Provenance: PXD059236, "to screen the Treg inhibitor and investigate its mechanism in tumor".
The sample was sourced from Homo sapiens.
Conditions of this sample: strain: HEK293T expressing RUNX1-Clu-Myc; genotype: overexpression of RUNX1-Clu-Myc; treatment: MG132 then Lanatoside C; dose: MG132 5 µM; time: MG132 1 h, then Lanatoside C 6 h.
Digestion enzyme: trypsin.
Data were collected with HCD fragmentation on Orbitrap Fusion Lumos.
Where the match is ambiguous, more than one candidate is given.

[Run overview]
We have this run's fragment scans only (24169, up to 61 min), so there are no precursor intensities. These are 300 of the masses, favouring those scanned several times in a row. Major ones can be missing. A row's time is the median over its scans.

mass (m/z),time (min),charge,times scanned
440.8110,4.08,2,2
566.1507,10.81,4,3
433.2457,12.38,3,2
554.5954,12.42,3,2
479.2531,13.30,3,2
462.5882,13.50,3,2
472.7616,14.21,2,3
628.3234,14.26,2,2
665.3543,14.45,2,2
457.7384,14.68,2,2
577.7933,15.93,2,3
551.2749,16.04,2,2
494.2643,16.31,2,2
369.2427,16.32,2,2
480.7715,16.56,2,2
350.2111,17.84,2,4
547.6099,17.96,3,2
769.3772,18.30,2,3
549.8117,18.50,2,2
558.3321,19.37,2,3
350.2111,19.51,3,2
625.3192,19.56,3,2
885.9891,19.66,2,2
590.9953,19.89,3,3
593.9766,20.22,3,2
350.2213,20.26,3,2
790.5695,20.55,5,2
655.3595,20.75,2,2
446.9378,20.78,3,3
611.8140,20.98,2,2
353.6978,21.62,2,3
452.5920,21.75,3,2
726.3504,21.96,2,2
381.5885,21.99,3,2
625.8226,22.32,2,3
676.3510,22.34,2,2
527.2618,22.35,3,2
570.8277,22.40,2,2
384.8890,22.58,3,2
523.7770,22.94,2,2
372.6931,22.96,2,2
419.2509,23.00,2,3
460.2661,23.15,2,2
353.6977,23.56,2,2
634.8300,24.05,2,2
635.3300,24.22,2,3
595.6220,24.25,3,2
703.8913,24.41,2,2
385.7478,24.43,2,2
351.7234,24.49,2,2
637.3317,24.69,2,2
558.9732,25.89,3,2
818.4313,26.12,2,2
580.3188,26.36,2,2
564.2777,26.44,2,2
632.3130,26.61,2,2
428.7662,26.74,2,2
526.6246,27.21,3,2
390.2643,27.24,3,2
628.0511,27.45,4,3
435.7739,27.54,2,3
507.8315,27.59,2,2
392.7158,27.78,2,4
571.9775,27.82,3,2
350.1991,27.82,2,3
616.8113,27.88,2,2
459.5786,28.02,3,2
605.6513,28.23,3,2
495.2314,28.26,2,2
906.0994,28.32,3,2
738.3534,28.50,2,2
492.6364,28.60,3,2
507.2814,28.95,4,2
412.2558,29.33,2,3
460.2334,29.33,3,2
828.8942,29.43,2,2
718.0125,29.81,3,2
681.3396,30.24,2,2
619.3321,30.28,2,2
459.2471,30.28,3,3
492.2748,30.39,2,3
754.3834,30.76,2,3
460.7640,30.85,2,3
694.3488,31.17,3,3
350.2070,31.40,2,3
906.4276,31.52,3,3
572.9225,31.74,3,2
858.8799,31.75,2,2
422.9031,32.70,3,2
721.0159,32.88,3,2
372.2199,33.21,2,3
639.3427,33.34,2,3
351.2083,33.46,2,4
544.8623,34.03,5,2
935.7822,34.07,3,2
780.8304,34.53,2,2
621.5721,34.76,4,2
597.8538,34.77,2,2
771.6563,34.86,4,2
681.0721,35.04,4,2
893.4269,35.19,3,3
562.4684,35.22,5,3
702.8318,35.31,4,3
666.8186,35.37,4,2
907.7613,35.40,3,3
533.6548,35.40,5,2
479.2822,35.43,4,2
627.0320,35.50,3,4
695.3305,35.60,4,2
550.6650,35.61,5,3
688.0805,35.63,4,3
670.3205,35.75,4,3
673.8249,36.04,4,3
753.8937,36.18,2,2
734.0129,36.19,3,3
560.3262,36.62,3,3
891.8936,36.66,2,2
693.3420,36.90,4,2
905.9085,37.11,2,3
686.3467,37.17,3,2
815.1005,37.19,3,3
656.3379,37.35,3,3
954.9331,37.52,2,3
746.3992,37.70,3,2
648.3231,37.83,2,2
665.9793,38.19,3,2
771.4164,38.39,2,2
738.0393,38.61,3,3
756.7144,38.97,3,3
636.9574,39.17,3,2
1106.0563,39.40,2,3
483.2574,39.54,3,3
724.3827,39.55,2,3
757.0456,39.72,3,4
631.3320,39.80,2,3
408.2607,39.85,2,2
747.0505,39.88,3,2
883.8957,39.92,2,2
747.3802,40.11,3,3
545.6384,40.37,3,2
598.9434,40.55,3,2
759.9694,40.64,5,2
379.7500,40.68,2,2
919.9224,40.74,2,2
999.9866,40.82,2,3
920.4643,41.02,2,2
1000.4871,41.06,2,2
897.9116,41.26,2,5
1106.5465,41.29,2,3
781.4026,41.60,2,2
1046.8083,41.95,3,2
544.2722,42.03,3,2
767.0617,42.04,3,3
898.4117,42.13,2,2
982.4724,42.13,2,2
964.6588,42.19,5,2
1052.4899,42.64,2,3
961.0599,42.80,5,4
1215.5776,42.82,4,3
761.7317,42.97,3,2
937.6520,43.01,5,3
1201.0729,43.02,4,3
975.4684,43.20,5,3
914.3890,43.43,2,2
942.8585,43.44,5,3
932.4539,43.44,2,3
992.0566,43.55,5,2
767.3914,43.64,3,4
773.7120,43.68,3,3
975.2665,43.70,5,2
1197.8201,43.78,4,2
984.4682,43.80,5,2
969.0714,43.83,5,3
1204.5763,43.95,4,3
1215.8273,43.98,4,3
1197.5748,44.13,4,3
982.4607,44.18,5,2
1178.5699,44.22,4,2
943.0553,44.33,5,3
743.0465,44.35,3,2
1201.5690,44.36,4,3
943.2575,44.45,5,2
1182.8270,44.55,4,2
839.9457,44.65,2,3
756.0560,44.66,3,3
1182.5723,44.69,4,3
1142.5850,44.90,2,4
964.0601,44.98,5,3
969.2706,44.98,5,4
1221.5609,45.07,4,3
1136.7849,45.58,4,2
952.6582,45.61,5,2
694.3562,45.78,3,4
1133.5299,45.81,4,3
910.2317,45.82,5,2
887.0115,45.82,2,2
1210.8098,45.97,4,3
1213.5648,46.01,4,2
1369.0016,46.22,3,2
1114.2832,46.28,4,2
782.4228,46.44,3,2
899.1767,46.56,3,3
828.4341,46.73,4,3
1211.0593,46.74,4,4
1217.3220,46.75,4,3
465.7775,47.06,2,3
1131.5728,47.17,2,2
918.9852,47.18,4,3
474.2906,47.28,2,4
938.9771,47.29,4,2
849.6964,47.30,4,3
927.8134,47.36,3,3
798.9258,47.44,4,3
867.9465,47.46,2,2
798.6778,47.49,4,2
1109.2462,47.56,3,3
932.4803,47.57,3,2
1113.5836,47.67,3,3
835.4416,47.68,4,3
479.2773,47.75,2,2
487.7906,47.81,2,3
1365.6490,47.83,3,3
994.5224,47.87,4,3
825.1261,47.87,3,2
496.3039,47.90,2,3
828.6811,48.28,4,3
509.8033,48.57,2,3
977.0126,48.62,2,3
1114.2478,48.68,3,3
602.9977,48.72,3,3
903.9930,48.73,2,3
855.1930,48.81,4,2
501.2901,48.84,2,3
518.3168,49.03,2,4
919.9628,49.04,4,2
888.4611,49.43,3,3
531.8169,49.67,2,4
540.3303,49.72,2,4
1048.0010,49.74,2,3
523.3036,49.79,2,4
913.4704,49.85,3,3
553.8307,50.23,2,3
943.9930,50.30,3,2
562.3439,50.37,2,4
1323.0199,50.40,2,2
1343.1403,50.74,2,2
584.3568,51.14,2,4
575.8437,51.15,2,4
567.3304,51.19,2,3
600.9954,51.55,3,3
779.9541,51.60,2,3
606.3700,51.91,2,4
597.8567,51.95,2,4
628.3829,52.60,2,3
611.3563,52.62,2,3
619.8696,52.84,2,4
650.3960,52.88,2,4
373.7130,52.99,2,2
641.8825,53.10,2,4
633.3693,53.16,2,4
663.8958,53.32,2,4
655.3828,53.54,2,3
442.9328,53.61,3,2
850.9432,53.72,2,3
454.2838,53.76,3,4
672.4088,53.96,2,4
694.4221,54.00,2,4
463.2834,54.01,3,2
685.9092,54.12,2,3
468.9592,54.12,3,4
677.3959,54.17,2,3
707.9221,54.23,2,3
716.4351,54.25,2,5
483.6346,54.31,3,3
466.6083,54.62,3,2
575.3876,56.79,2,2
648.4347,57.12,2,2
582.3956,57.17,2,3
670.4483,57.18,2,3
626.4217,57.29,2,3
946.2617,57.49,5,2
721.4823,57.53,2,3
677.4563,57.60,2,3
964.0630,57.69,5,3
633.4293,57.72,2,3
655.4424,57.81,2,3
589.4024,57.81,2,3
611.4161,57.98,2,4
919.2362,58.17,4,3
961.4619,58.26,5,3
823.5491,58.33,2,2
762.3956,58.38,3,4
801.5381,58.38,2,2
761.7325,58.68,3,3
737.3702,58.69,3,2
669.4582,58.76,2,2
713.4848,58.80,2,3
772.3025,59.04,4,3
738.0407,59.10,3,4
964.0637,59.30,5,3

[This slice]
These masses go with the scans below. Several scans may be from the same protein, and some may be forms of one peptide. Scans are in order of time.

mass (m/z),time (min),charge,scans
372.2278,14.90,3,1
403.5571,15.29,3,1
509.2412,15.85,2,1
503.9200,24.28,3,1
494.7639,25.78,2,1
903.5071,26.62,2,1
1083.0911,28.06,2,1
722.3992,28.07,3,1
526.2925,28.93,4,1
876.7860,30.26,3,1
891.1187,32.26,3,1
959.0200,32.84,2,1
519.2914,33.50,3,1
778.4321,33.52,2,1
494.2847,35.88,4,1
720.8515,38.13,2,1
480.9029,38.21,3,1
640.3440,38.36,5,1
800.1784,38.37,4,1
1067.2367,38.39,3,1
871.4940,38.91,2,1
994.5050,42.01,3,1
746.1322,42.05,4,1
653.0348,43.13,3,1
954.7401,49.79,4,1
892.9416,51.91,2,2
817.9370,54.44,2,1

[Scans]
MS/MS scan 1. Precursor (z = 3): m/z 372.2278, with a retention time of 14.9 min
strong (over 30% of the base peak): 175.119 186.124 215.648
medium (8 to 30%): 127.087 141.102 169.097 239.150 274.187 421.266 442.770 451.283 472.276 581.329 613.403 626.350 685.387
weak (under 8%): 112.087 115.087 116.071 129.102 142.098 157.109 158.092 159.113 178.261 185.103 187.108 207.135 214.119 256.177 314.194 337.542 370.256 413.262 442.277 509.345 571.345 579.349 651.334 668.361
Leading candidate: unknown

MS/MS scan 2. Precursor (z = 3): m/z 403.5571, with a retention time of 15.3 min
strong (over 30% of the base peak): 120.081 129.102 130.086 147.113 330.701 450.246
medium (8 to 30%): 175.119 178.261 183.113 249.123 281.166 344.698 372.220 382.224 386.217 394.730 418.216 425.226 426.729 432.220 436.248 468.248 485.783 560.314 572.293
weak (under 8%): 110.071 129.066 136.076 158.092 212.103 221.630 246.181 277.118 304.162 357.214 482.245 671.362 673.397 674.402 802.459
Leading candidate: RREFVM[+15.9949]QVK, probability 0.99
Protein: Double-stranded RNA-binding protein Staufen homolog 1 (STAU1, O95793) (or a close relative)
Fragment assignments:
147.113  y_1
246.181  y_2
221.630  b_3(2+)
344.698  b_5(2+)
418.216  b_6(2+)
482.245  b_7(2+)
129.102  y_1-H2O
130.086  y_1-NH3
357.214  y_3-NH3
425.226  b_3-NH3
572.293  b_4-NH3
671.362  b_5-NH3
382.224  p-CH4SO(3+)
120.081  imm F

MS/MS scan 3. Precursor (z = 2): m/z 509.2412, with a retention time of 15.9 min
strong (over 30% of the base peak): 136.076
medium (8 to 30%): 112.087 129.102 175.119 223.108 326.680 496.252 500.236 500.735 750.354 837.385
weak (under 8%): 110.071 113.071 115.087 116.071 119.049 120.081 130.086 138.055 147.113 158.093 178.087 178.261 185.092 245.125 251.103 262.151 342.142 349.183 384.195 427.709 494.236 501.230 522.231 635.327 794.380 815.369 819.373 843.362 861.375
Leading candidate: YSDRFSSR, probability 0.99
Protein: Serine/arginine-rich splicing factor 5 (SRSF5, Q13243)
Fragment assignments:
175.119  y_1
262.151  y_2
349.183  y_3
496.252  y_4
326.680  y_5(2+)
384.195  y_6(2+)
427.709  y_7(2+)
251.103  b_2
522.231  b_4
843.362  b_7
158.093  y_1-NH3
245.125  y_2-NH3
635.327  y_5-NH3
750.354  y_6-NH3
837.385  y_7-NH3
223.108  a_2
494.236  a_4
815.369  a_7
500.236  p-H2O(2+)
112.087  imm R-NH3
120.081  imm F
136.076  imm Y
500.735  p-H2O(2+) M+1

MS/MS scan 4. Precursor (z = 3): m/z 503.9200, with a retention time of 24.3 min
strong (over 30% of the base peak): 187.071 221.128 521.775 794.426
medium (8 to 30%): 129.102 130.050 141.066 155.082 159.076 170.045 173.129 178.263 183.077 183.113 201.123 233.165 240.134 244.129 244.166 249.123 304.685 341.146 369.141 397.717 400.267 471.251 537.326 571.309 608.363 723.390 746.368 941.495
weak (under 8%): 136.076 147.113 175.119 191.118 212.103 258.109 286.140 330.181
Leading candidate: [-17.0265]-QAGEVTFADAHRPK, probability 0.99
Protein: Serine/arginine-rich splicing factor 5 (SRSF5, Q13243)
Fragment assignments:
147.113  y_1
244.166  y_2
400.267  y_3
537.326  y_4
608.363  y_5
304.685  y_5(2+)
723.390  y_6
794.426  y_7
397.717  y_7(2+)
941.495  y_8
471.251  y_8(2+)
521.775  y_9(2+)
571.309  y_10(2+)
183.077  b_2
369.141  b_4
129.102  y_1-H2O
155.082  a_2
212.103  a_3
341.146  a_4
159.076  internal GE-CO
173.129  internal VT-CO
183.113  internal VT-H2O
187.071  internal GE
201.123  internal VT
221.128  internal TF-CO
249.123  internal TF
258.109  internal AGE
286.140  internal GEV

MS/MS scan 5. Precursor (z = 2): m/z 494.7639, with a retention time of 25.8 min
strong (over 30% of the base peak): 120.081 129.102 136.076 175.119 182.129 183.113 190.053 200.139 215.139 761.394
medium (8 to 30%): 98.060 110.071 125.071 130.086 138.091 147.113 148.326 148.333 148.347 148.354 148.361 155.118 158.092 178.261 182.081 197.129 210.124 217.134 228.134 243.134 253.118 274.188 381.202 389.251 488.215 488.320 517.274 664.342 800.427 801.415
Leading candidate: QVPFNEVR, probability 0.99
Protein: RNA-binding protein FXR1 (FXR1, P51114)
Fragment assignments:
175.119  y_1
274.188  y_2
517.274  y_4
664.342  y_5
761.394  y_6
381.202  y_6(2+)
228.134  b_2
158.092  y_1-NH3
210.124  b_2-H2O
200.139  a_2
488.215  internal PFNE
120.081  imm F

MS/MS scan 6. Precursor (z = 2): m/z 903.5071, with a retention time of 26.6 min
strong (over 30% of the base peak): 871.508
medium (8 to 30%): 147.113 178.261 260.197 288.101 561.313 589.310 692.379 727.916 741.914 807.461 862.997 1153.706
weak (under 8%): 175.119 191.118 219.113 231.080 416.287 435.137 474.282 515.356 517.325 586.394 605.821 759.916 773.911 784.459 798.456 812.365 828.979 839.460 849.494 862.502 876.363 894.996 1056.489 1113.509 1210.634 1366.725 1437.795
Leading candidate: FAVRDM[+15.9949]RQTVAVGVIK, probability 0.99
Protein: Elongation factor 1-alpha 1 (EEF1A1, P68104) (or a close relative)
Fragment assignments:
147.113  y_1
260.197  y_2
416.287  y_4
515.356  y_5
586.394  y_6
219.113  b_2
474.282  b_4
589.310  b_5
773.911  b_14(2+)
1153.706  y_11-CH4SO
191.118  a_2
561.313  a_5
871.508  p-CH4SO(2+)
894.996  p-NH3(2+)

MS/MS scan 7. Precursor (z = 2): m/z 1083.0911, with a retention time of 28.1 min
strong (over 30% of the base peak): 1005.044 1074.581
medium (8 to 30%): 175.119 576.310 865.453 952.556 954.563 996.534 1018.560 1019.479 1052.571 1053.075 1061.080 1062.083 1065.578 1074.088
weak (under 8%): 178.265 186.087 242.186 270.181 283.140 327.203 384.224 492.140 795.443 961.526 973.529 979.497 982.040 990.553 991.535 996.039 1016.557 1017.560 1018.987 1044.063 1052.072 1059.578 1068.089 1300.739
Leading candidate: NAPPVRTENRLIVENLSSR, probability 0.90
Protein: Serine/arginine-rich splicing factor 5 (SRSF5, Q13243)
Fragment assignments:
175.119  y_1
576.310  y_5
1300.739  y_11
990.553  y_17(2+)
186.087  b_2
283.140  b_3
865.453  b_8
979.497  b_9
795.443  b_14(2+)
996.039  b_18(2+)
982.040  y_17-NH3(2+)
1017.560  y_18-NH3(2+)
1074.088  p-H2O(2+)
1074.581  p-NH3(2+)
996.534  b_18(2+) M+1

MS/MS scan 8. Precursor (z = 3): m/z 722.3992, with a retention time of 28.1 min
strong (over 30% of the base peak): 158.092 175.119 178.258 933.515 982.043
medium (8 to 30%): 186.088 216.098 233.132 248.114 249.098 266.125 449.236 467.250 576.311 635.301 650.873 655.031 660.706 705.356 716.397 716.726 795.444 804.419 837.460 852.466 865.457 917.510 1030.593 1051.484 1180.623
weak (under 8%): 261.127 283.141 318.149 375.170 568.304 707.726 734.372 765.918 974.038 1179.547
Same neutral mass as scan 7, in a different charge state and at about the same time. The peaks in common include scan 7's b_2, b_3, b_8, b_14(2+), y_1 and y_5.
Leading candidate: NAPPVRTENRLIVENLSSR, probability 0.99
Protein: Serine/arginine-rich splicing factor 5 (SRSF5, Q13243)
Fragment assignments:
175.119  y_1
576.311  y_5
705.356  y_6
804.419  y_7
917.510  y_8
1030.593  y_9
650.873  y_11(2+)
765.918  y_13(2+)
660.706  y_17(3+)
186.088  b_2
283.141  b_3
865.457  b_8
568.304  b_10(2+)
795.444  b_14(2+)
852.466  b_15(2+)
933.515  y_16-NH3(2+)
982.043  y_17-NH3(2+)
158.092  a_2
837.460  a_8
716.397  p-H2O(3+)
716.726  p-NH3(3+)

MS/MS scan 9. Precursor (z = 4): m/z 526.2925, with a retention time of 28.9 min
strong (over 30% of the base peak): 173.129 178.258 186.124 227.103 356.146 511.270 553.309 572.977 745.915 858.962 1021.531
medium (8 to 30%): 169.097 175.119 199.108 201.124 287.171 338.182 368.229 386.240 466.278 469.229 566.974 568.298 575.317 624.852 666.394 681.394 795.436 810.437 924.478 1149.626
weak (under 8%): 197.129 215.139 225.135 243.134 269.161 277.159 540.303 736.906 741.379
Leading candidate: GKTVPEELVKPEELSKYR, probability 0.99
Protein: Pre-mRNA-processing factor 19 (PRPF19, Q9UMS4)
Fragment assignments:
175.119  y_1
338.182  y_2
466.278  y_3
553.309  y_4
277.159  y_4(2+)
666.394  y_5
795.436  y_6
924.478  y_7
1021.531  y_8
511.270  y_8(2+)
1149.626  y_9
575.317  y_9(2+)
624.852  y_10(2+)
681.394  y_11(2+)
745.915  y_12(2+)
810.437  y_13(2+)
858.962  y_14(2+)
572.977  y_14(3+)
186.124  b_2
287.171  b_3
386.240  b_4
741.379  b_7
736.906  y_12-H2O(2+)
169.097  b_2-NH3
269.161  b_3-H2O
368.229  b_4-H2O
173.129  internal TV-CO
197.129  internal VP
199.108  internal PE-CO
201.124  internal TV
215.139  internal EL-CO
227.103  internal PE
243.134  internal EL
356.146  internal PEE
469.229  internal PEEL
568.298  internal PEELV

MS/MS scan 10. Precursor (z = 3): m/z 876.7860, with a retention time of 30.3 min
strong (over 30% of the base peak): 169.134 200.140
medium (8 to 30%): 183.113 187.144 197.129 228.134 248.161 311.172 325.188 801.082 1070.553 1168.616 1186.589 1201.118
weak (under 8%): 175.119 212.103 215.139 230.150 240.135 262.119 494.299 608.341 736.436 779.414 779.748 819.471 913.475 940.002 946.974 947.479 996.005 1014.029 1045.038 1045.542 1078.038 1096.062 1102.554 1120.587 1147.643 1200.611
Leading candidate: NLPVNFEVARESGPPHM[+15.9949]KNFVTK with an M+1 precursor, probability 0.80 or something else, probability 0.20
Protein: Double-stranded RNA-binding protein Staufen homolog 1 (STAU1, O95793), if the peptide is right
Fragment assignments:
248.161  y_2
494.299  y_4
608.341  y_5
736.436  y_6
1102.554  y_19(2+)
1200.611  y_21(2+)
228.134  b_2
325.188  b_3
913.475  b_8
230.150  y_2-H2O
819.471  y_7-CH4SO
1070.553  y_19-CH4SO(2+)
1168.616  y_21-CH4SO(2+)
200.140  a_2
169.134  internal PV-CO
197.129  internal PV
262.119  internal NF
311.172  internal PVN
1201.118  y_21(2+) M+1

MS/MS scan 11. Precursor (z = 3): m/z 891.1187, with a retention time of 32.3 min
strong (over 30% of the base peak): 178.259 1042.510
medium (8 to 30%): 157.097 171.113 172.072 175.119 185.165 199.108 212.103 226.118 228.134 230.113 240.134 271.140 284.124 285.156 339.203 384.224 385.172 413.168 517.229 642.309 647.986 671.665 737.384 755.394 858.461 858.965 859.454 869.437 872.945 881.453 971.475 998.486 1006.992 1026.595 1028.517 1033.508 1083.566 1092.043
Leading candidate: TPGEEKINTLKEENTQEAAVLNGVS, probability 0.90
Protein: RNA-binding protein FXR1 (FXR1, P51114)
Fragment assignments:
859.454  y_9
199.108  b_2
385.172  b_4
642.309  b_6
755.394  b_7
869.437  b_8
1083.566  b_10
971.475  b_17(2+)
1006.992  b_18(2+)
1042.510  b_19(2+)
1092.043  b_20(2+)
737.384  b_7-H2O
998.486  b_18-NH3(2+)
1033.508  b_19-H2O(2+)
171.113  a_2
228.134  a_3
271.140  internal NGV
284.124  internal PGE
285.156  internal LNG
384.224  internal VLNG
413.168  internal PGEE

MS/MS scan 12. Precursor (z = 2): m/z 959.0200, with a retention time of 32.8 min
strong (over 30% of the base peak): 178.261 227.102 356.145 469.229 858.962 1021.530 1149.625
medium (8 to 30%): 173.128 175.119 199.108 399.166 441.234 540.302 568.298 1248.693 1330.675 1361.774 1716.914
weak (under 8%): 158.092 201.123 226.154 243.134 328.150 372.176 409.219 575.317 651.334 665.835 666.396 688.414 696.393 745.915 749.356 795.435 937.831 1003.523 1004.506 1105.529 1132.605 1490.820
Compared with scan 9, this peptide measures about 185.12 Da lighter. Shared peaks include that scan's y_1, y_5, y_6, y_8, y_9, y_9(2+), y_12(2+) and y_14(2+). Moved by the same mass: scan 9's b_4 to 201.123 (b_2 here).
Leading candidate: TVPEELVKPEELSKYR, probability 0.99
Protein: Pre-mRNA-processing factor 19 (PRPF19, Q9UMS4)
Fragment assignments:
175.119  y_1
666.396  y_5
795.435  y_6
1021.530  y_8
1149.625  y_9
575.317  y_9(2+)
1248.693  y_10
1361.774  y_11
1490.820  y_12
745.915  y_12(2+)
1716.914  y_14
858.962  y_14(2+)
201.123  b_2
158.092  y_1-NH3
1003.523  y_8-H2O
1004.506  y_8-NH3
1132.605  y_9-NH3
651.334  b_6-H2O
173.128  a_2
199.108  internal PE-CO
226.154  internal KP
227.102  internal PE
243.134  internal EL
356.145  internal PEE
372.176  internal EEL
469.229  internal PEEL
568.298  internal PEELV
696.393  internal PEELVK
Likely co-fragmented peptide: TSPWDPKENLPQDYAR [z=2] - y_3 409.219, y_6 749.356, y_9 1105.529, y_11 1330.675

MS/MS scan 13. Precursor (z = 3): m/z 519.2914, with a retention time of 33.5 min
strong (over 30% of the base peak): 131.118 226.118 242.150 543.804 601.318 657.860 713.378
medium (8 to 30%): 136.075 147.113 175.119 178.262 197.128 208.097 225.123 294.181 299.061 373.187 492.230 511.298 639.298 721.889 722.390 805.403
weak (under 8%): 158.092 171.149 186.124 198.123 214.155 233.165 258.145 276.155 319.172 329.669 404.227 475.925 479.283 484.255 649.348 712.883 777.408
Leading candidate: LQIDEQLRQIGSR, probability 0.99
Protein: RNA-binding protein FXR1 (FXR1, P51114)
Fragment assignments:
175.119  y_1
319.172  y_3
479.283  y_8(2+)
543.804  y_9(2+)
601.318  y_10(2+)
657.860  y_11(2+)
721.889  y_12(2+)
242.150  b_2
158.092  y_1-NH3
649.348  y_11-NH3(2+)
712.883  y_12-H2O(2+)
713.378  y_12-NH3(2+)
225.123  b_2-NH3
214.155  a_2
258.145  internal IGS
722.390  y_12(2+) M+1

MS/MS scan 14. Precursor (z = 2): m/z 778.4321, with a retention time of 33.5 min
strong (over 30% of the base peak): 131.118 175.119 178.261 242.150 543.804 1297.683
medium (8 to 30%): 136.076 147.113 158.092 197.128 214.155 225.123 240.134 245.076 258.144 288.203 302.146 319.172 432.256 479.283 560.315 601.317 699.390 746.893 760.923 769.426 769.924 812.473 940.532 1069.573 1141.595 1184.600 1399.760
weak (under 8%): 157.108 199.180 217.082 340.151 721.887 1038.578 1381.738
Same neutral mass as scan 13, at another charge and at about the same time. The peaks in common include that scan's b_2, y_1, y_3, y_8(2+), y_9(2+), y_10(2+) and y_12(2+).
Leading candidate: LQIDEQLRQIGSR, probability 0.99
Protein: RNA-binding protein FXR1 (FXR1, P51114)
Fragment assignments:
175.119  y_1
319.172  y_3
432.256  y_4
560.315  y_5
479.283  y_8(2+)
543.804  y_9(2+)
601.317  y_10(2+)
721.887  y_12(2+)
242.150  b_2
1381.738  b_12
157.108  y_1-H2O
158.092  y_1-NH3
302.146  y_3-NH3
699.390  y_6-NH3
812.473  y_7-NH3
940.532  y_8-NH3
1069.573  y_9-NH3
1184.600  y_10-NH3
1297.683  y_11-NH3
225.123  b_2-NH3
214.155  a_2
769.426  p-H2O(2+)
769.924  p-NH3(2+)
217.082  internal DE-CO
240.134  internal IGS-H2O
245.076  internal DE
258.144  internal IGS

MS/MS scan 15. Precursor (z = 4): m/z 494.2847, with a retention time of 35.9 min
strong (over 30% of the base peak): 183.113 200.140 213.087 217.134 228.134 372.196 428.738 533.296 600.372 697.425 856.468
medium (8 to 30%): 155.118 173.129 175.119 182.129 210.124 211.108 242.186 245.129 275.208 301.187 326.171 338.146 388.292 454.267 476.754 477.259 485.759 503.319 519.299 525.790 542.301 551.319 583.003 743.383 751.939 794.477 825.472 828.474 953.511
Leading candidate: QVPFNEVRLPPPPDIKK, probability 0.99
Protein: RNA-binding protein FXR1 (FXR1, P51114)
Fragment assignments:
275.208  y_2
388.292  y_3
503.319  y_4
600.372  y_5
697.425  y_6
794.477  y_7
751.939  y_13(2+)
825.472  y_14(2+)
583.003  y_15(3+)
228.134  b_2
485.759  b_8(2+)
542.301  b_9(2+)
210.124  b_2-H2O
211.108  b_2-NH3
476.754  b_8-H2O(2+)
533.296  b_9-H2O(2+)
200.140  a_2
213.087  internal PD
217.134  internal PF-CO
242.186  internal IK
245.129  internal PF
326.171  internal PDI
454.267  internal PDIK
551.319  internal PPDIK
743.383  internal PFNEVR

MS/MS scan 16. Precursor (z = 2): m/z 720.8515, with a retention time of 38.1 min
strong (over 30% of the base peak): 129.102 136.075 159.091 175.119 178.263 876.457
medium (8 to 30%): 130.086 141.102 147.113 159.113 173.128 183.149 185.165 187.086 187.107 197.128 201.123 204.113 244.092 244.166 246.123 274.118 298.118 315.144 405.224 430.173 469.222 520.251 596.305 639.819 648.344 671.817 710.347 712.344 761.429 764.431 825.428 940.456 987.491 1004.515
Leading candidate: VSWQDLKDFM[+15.9949]R, probability 0.99
Protein: Serine/arginine-rich splicing factor 5 (SRSF5, Q13243)
Fragment assignments:
175.119  y_1
469.222  y_3
712.344  y_5
825.428  y_6
940.456  y_7
187.107  b_2
405.224  y_3-CH4SO
520.251  y_4-CH4SO
648.344  y_5-CH4SO
761.429  y_6-CH4SO
876.457  y_7-CH4SO
1004.515  y_8-CH4SO
159.113  a_2
430.173  internal WQD
159.091  imm W

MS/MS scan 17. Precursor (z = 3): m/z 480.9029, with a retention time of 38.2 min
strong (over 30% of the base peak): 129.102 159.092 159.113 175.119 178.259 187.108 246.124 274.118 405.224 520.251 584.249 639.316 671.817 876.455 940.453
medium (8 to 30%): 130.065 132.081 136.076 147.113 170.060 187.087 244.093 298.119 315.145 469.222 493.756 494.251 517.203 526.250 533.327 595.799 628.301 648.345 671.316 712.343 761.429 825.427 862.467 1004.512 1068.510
The same neutral mass as scan 16, at another charge and at about the same time. Shared peaks include that scan's b_2, y_1, y_3, y_5, y_6 and y_7.
Leading candidate: VSWQDLKDFM[+15.9949]R, probability 0.99
Protein: Serine/arginine-rich splicing factor 5 (SRSF5, Q13243)
Fragment assignments:
175.119  y_1
469.222  y_3
584.249  y_4
712.343  y_5
825.427  y_6
940.453  y_7
1068.510  y_8
671.316  y_10(2+)
187.108  b_2
405.224  y_3-CH4SO
520.251  y_4-CH4SO
648.345  y_5-CH4SO
761.429  y_6-CH4SO
876.455  y_7-CH4SO
1004.512  y_8-CH4SO
526.250  y_8-NH3(2+)
639.316  y_10-CH4SO(2+)
159.113  a_2
517.203  internal SWQD
159.092  imm W
671.817  y_10(2+) M+1

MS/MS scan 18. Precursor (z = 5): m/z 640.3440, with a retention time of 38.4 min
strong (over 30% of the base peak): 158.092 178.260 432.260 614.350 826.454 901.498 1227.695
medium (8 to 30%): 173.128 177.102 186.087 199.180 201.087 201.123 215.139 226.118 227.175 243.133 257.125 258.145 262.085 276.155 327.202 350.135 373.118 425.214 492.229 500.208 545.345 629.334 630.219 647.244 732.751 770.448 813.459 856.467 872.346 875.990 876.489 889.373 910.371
Leading candidate: NAAENM[+15.9949]LEILGFKVPQAQPTKPALKSEEK, probability 0.90
Protein: Double-stranded RNA-binding protein Staufen homolog 1 (STAU1, O95793)
Fragment assignments:
276.155  y_2
492.229  y_4
901.498  y_8
1227.695  y_11
614.350  y_11(2+)
826.454  y_15(2+)
875.990  y_16(2+)
732.751  y_20(3+)
770.448  y_21(3+)
813.459  y_22(3+)
186.087  b_2
257.125  b_3
500.208  b_5
647.244  b_6
889.373  b_8
258.145  y_2-H2O
630.219  b_6-NH3
872.346  b_8-NH3
158.092  a_2
199.180  internal IL-CO
201.087  internal AE
215.139  internal LE-CO
226.118  internal PQ
227.175  internal IL
243.133  internal LE
262.085  internal NM[+15.9949]
327.202  internal PTK
425.214  internal PQAQ
432.260  internal GFKV
876.489  y_16(2+) M+1

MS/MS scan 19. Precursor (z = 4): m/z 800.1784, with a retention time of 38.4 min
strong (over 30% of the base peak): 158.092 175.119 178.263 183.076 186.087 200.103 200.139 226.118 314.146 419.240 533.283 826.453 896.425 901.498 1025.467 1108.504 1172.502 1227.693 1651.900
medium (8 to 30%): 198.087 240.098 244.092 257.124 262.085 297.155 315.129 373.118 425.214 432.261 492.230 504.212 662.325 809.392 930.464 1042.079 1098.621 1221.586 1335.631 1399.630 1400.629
Same neutral mass as scan 18, at another charge and at about the same time. Shared peaks include scan 18's b_2, b_3, y_4, y_8, y_11 and y_15(2+).
Leading candidate: NAAENM[+15.9949]LEILGFKVPQAQPTKPALKSEEK, probability 0.90
Protein: Double-stranded RNA-binding protein Staufen homolog 1 (STAU1, O95793)
Fragment assignments:
492.230  y_4
901.498  y_8
1227.693  y_11
1651.900  y_15
826.453  y_15(2+)
1042.079  y_19(2+)
1098.621  y_20(2+)
186.087  b_2
257.124  b_3
240.098  b_3-NH3
158.092  a_2
297.155  internal PQA
315.129  internal AEN
425.214  internal PQAQ
432.261  internal GFKV
504.212  internal ENM[+15.9949]L
Likely co-fragmented peptide: AQNIM[+15.9949]ESFENPFR [z=2] - y_1 175.119, b_2 200.103, b_3 314.146, y_3 419.240, y_4 533.283, y_5 662.325, y_6 809.392, y_7 896.425, y_8 1025.467, y_9 1172.502, y_11 1399.630

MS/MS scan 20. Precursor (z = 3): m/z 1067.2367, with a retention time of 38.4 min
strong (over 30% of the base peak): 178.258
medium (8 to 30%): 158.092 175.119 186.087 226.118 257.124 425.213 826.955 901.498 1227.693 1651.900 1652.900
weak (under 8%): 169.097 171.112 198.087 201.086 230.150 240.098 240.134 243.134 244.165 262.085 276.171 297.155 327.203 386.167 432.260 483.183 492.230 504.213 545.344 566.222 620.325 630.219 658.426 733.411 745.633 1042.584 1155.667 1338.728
Leading candidate: NAAENM[+15.9949]LEILGFKVPQAQPTKPALKSEEK with an M+2 precursor, probability 0.75 or NAAENM[+15.9949]LEILGFKVPQ[+0.9840]AQPTKPALKSEEK with an M+1 precursor, probability 0.05 or NAAENM[+15.9949]LEILGFKVPQAQ[+0.9840]PTKPALKSEEK with an M+1 precursor, probability 0.05
Deamidation and a 13C precursor both add about 1 Da.
Protein: Double-stranded RNA-binding protein Staufen homolog 1 (STAU1, O95793)
Fragment assignments for the leading candidate:
492.230  y_4
620.325  y_5
733.411  y_6
901.498  y_8
1227.693  y_11
1651.900  y_15
186.087  b_2
257.124  b_3
386.167  b_4
1338.728  y_12-NH3
240.098  b_3-NH3
483.183  b_5-NH3
630.219  b_6-NH3
158.092  a_2
297.155  internal PQA
327.203  internal PTK
425.213  internal PQAQ
432.260  internal GFKV
504.213  internal ENM[+15.9949]L
1652.900  y_15 M+1

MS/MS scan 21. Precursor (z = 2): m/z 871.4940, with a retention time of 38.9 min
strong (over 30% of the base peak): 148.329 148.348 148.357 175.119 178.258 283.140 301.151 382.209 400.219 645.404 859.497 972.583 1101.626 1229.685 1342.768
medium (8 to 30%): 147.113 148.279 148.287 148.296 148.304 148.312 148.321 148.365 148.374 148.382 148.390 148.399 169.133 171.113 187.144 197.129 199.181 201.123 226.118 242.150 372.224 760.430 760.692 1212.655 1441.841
Leading candidate: N[+0.9840]GKVIQEIVDKSGVVR, probability 0.95
Protein: RNA-binding protein FXR1 (FXR1, P51114) (or a close relative)
Fragment assignments:
175.119  y_1
645.404  y_6
760.430  y_7
859.497  y_8
972.583  y_9
1101.626  y_10
1229.685  y_11
1342.768  y_12
1441.841  y_13
301.151  b_3
400.219  b_4
1212.655  y_11-NH3
283.140  b_3-H2O
382.209  b_4-H2O
372.224  a_4
242.150  internal IQ

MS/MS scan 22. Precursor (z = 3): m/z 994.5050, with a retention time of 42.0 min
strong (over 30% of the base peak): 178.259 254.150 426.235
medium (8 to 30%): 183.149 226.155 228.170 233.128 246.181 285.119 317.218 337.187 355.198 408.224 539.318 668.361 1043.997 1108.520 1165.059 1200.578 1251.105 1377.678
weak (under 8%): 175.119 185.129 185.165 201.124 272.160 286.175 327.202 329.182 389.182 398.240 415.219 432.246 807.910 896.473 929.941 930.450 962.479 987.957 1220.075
Leading candidate: KVPGVTAIELDEDTGTFRIYGESADAVK, probability 0.90
Protein: RNA-binding protein FXR1 (FXR1, P51114)
Fragment assignments:
246.181  y_2
317.218  y_3
432.246  y_4
807.910  y_15(2+)
929.941  y_17(2+)
1043.997  y_19(2+)
1108.520  y_20(2+)
1165.059  y_21(2+)
1200.578  y_22(2+)
1251.105  y_23(2+)
1377.678  y_26(2+)
228.170  b_2
327.202  b_7(2+)
415.219  y_4-NH3
254.150  internal VPG
272.160  internal VTA
286.175  internal TAI
329.182  internal GVTA
355.198  internal PGVT
426.235  internal PGVTA
539.318  internal PGVTAI
930.450  y_17(2+) M+1

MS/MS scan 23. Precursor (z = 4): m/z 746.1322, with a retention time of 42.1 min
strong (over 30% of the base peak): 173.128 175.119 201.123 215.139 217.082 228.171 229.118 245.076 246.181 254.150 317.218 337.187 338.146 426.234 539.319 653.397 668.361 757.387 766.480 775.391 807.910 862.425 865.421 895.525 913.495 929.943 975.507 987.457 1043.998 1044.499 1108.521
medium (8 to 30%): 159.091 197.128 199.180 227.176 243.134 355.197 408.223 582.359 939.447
The same neutral mass as scan 22, in a different charge state and at about the same time. Shared peaks include that scan's b_2, y_2, y_3, y_15(2+), y_17(2+), y_19(2+) and y_20(2+).
Leading candidate: KVPGVTAIELDEDTGTFRIYGESADAVK, probability 0.90
Protein: RNA-binding protein FXR1 (FXR1, P51114)
Fragment assignments:
246.181  y_2
317.218  y_3
939.447  y_9
757.387  y_14(2+)
807.910  y_15(2+)
865.421  y_16(2+)
929.943  y_17(2+)
987.457  y_18(2+)
1043.998  y_19(2+)
1108.521  y_20(2+)
228.171  b_2
582.359  b_6
653.397  b_7
766.480  b_8
895.525  b_9
254.150  internal VPG
355.197  internal PGVT
426.234  internal PGVTA
539.319  internal PGVTAI
1044.499  y_19(2+) M+1

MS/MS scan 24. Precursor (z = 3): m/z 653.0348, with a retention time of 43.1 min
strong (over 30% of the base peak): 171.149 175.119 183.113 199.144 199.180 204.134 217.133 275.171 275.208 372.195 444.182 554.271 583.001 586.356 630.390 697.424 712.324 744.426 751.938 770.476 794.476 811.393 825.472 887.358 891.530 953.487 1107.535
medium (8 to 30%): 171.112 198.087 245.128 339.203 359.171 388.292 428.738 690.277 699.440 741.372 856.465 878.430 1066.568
Compared with scan 15, this peptide measures about 17.03 Da lighter. Shared peaks include that scan's y_2, y_3, y_6, y_7, y_13(2+), y_14(2+) and y_15(3+).
Leading candidate: [-17.0265]-QVPFNEVRLPPPPDIKK, probability 0.99
Protein: RNA-binding protein FXR1 (FXR1, P51114)
Fragment assignments:
275.208  y_2
388.292  y_3
697.424  y_6
794.476  y_7
891.530  y_8
630.390  y_11(2+)
751.938  y_13(2+)
825.472  y_14(2+)
583.001  y_15(3+)
953.487  b_8
1066.568  b_9
183.113  a_2
359.171  internal PFN

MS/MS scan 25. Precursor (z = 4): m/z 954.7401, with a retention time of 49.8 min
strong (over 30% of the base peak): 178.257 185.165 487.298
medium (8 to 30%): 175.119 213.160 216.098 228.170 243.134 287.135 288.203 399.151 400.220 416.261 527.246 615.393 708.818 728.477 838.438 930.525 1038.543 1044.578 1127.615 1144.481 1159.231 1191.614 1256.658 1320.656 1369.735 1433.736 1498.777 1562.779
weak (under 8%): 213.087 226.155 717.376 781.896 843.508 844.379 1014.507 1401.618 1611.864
Leading candidate: IVKPN[+0.9840]GEKPDEFESGISQALLELEM[+15.9949]NSDLKAQLR, probability 0.50 or IVKPNGEKPDEFESGISQ[+0.9840]ALLELEM[+15.9949]NSDLKAQLR, probability 0.15 or something else, probability 0.35
The site of the modification is ambiguous.
Protein: Small ribosomal subunit protein eS7 (RPS7, P62081), if the peptide is right
Fragment assignments for the leading candidate:
175.119  y_1
288.203  y_2
416.261  y_3
487.298  y_4
615.393  y_5
728.477  y_6
843.508  y_7
1044.578  y_9
1191.614  y_10
1320.656  y_11
1433.736  y_12
717.376  y_12(2+)
1562.779  y_13
781.896  y_13(2+)
838.438  y_14(2+)
1159.231  y_31(3+)
213.160  b_2
1014.507  b_19(2+)
1127.615  y_10-CH4SO
1256.658  y_11-CH4SO
1369.735  y_12-CH4SO
1498.777  y_13-CH4SO
1611.864  y_14-CH4SO
185.165  a_2
213.087  internal PN[+0.9840]
216.098  internal SQ
226.155  internal KP
228.170  internal VK
243.134  internal LE
287.135  internal SQA
399.151  internal PN[+0.9840]GE
400.220  internal ISQA
527.246  internal PN[+0.9840]GEK

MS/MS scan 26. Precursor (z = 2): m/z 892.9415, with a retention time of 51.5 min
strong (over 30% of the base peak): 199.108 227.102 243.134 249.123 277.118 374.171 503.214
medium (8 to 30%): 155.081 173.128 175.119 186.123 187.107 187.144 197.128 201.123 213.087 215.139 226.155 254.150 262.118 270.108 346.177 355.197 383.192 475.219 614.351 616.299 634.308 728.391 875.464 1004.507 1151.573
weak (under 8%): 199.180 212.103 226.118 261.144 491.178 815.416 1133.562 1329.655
Leading candidate: LTGKDVNFEFPEFQ[+0.9840]L, probability 0.98
Protein: Small ribosomal subunit protein eS7 (RPS7, P62081)
Fragment assignments:
261.144  y_2
634.308  y_5
215.139  b_2
614.351  b_6
728.391  b_7
875.464  b_8
1004.507  b_9
1151.573  b_10
243.134  y_2-H2O
616.299  y_5-H2O
197.128  b_2-H2O
254.150  b_3-H2O
1133.562  b_10-H2O
187.144  a_2
374.171  internal EFP
503.214  internal EFPE

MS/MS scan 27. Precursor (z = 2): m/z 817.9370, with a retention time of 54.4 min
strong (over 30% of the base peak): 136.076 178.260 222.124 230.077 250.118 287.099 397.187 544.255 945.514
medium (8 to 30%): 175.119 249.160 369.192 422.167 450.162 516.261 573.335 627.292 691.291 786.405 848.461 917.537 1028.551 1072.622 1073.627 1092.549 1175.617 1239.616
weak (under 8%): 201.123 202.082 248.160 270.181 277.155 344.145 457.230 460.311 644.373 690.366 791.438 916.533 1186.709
Leading candidate: no reliable match

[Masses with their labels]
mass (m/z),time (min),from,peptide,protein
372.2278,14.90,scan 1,unknown,-
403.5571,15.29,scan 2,RREFVM[+15.9949]QVK,STAU1 (or a close relative)
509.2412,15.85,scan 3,YSDRFSSR,SRSF5
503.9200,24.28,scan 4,[-17.0265]-QAGEVTFADAHRPK,SRSF5
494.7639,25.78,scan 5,QVPFNEVR,FXR1
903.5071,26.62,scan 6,FAVRDM[+15.9949]RQTVAVGVIK,EEF1A1 (or a close relative)
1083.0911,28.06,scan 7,NAPPVRTENRLIVENLSSR,SRSF5
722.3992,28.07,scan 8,NAPPVRTENRLIVENLSSR,SRSF5
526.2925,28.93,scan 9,GKTVPEELVKPEELSKYR,PRPF19
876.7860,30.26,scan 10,NLPVNFEVARESGPPHM[+15.9949]KNFVTK with an M+1 precursor (uncertain),"STAU1, if the peptide is right"
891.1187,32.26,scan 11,TPGEEKINTLKEENTQEAAVLNGVS,FXR1
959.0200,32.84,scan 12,TVPEELVKPEELSKYR,PRPF19
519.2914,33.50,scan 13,LQIDEQLRQIGSR,FXR1
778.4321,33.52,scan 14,LQIDEQLRQIGSR,FXR1
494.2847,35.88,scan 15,QVPFNEVRLPPPPDIKK,FXR1
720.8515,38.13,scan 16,VSWQDLKDFM[+15.9949]R,SRSF5
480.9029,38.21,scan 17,VSWQDLKDFM[+15.9949]R,SRSF5
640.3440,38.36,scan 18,NAAENM[+15.9949]LEILGFKVPQAQPTKPALKSEEK,STAU1
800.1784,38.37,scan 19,NAAENM[+15.9949]LEILGFKVPQAQPTKPALKSEEK,STAU1
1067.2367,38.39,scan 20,NAAENM[+15.9949]LEILGFKVPQAQPTKPALKSEEK with an M+2 precursor (uncertain),STAU1
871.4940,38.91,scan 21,N[+0.9840]GKVIQEIVDKSGVVR,FXR1 (or a close relative)
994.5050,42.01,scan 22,KVPGVTAIELDEDTGTFRIYGESADAVK,FXR1
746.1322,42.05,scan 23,KVPGVTAIELDEDTGTFRIYGESADAVK,FXR1
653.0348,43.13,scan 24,[-17.0265]-QVPFNEVRLPPPPDIKK,FXR1
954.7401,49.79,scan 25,IVKPN[+0.9840]GEKPDEFESGISQALLELEM[+15.9949]NSDLKAQLR (only a guess),"RPS7, if the peptide is right"
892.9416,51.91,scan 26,LTGKDVNFEFPEFQ[+0.9840]L,RPS7
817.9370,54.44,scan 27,unknown,-

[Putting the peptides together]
- Scans 2, 18, 19 and 20: 2 peptides of Double-stranded RNA-binding protein Staufen homolog 1 (STAU1, O95793). These scans cover residues 316-324 and 343-371 of its 577 residues. 1 of the peptides could also come from a close relative. Scan 10 may belong here too.
- Scans 3, 4, 7, 8, 16 and 17: 4 peptides of Serine/arginine-rich splicing factor 5 (SRSF5, Q13243). These scans cover residues 85-92 and 100-143 of its 272 residues.
- Scans 5, 11, 13, 14, 15, 21, 22, 23 and 24: 6 peptides of RNA-binding protein FXR1 (FXR1, P51114). These scans cover residues 41-57, 246-273, 300-315, 369-381 and 597-621 of its 621 residues. 1 of the peptides could also come from a close relative.
- Scans 9 and 12: 2 peptides of Pre-mRNA-processing factor 19 (PRPF19, Q9UMS4). These scans cover residues 191-208 of its 504 residues.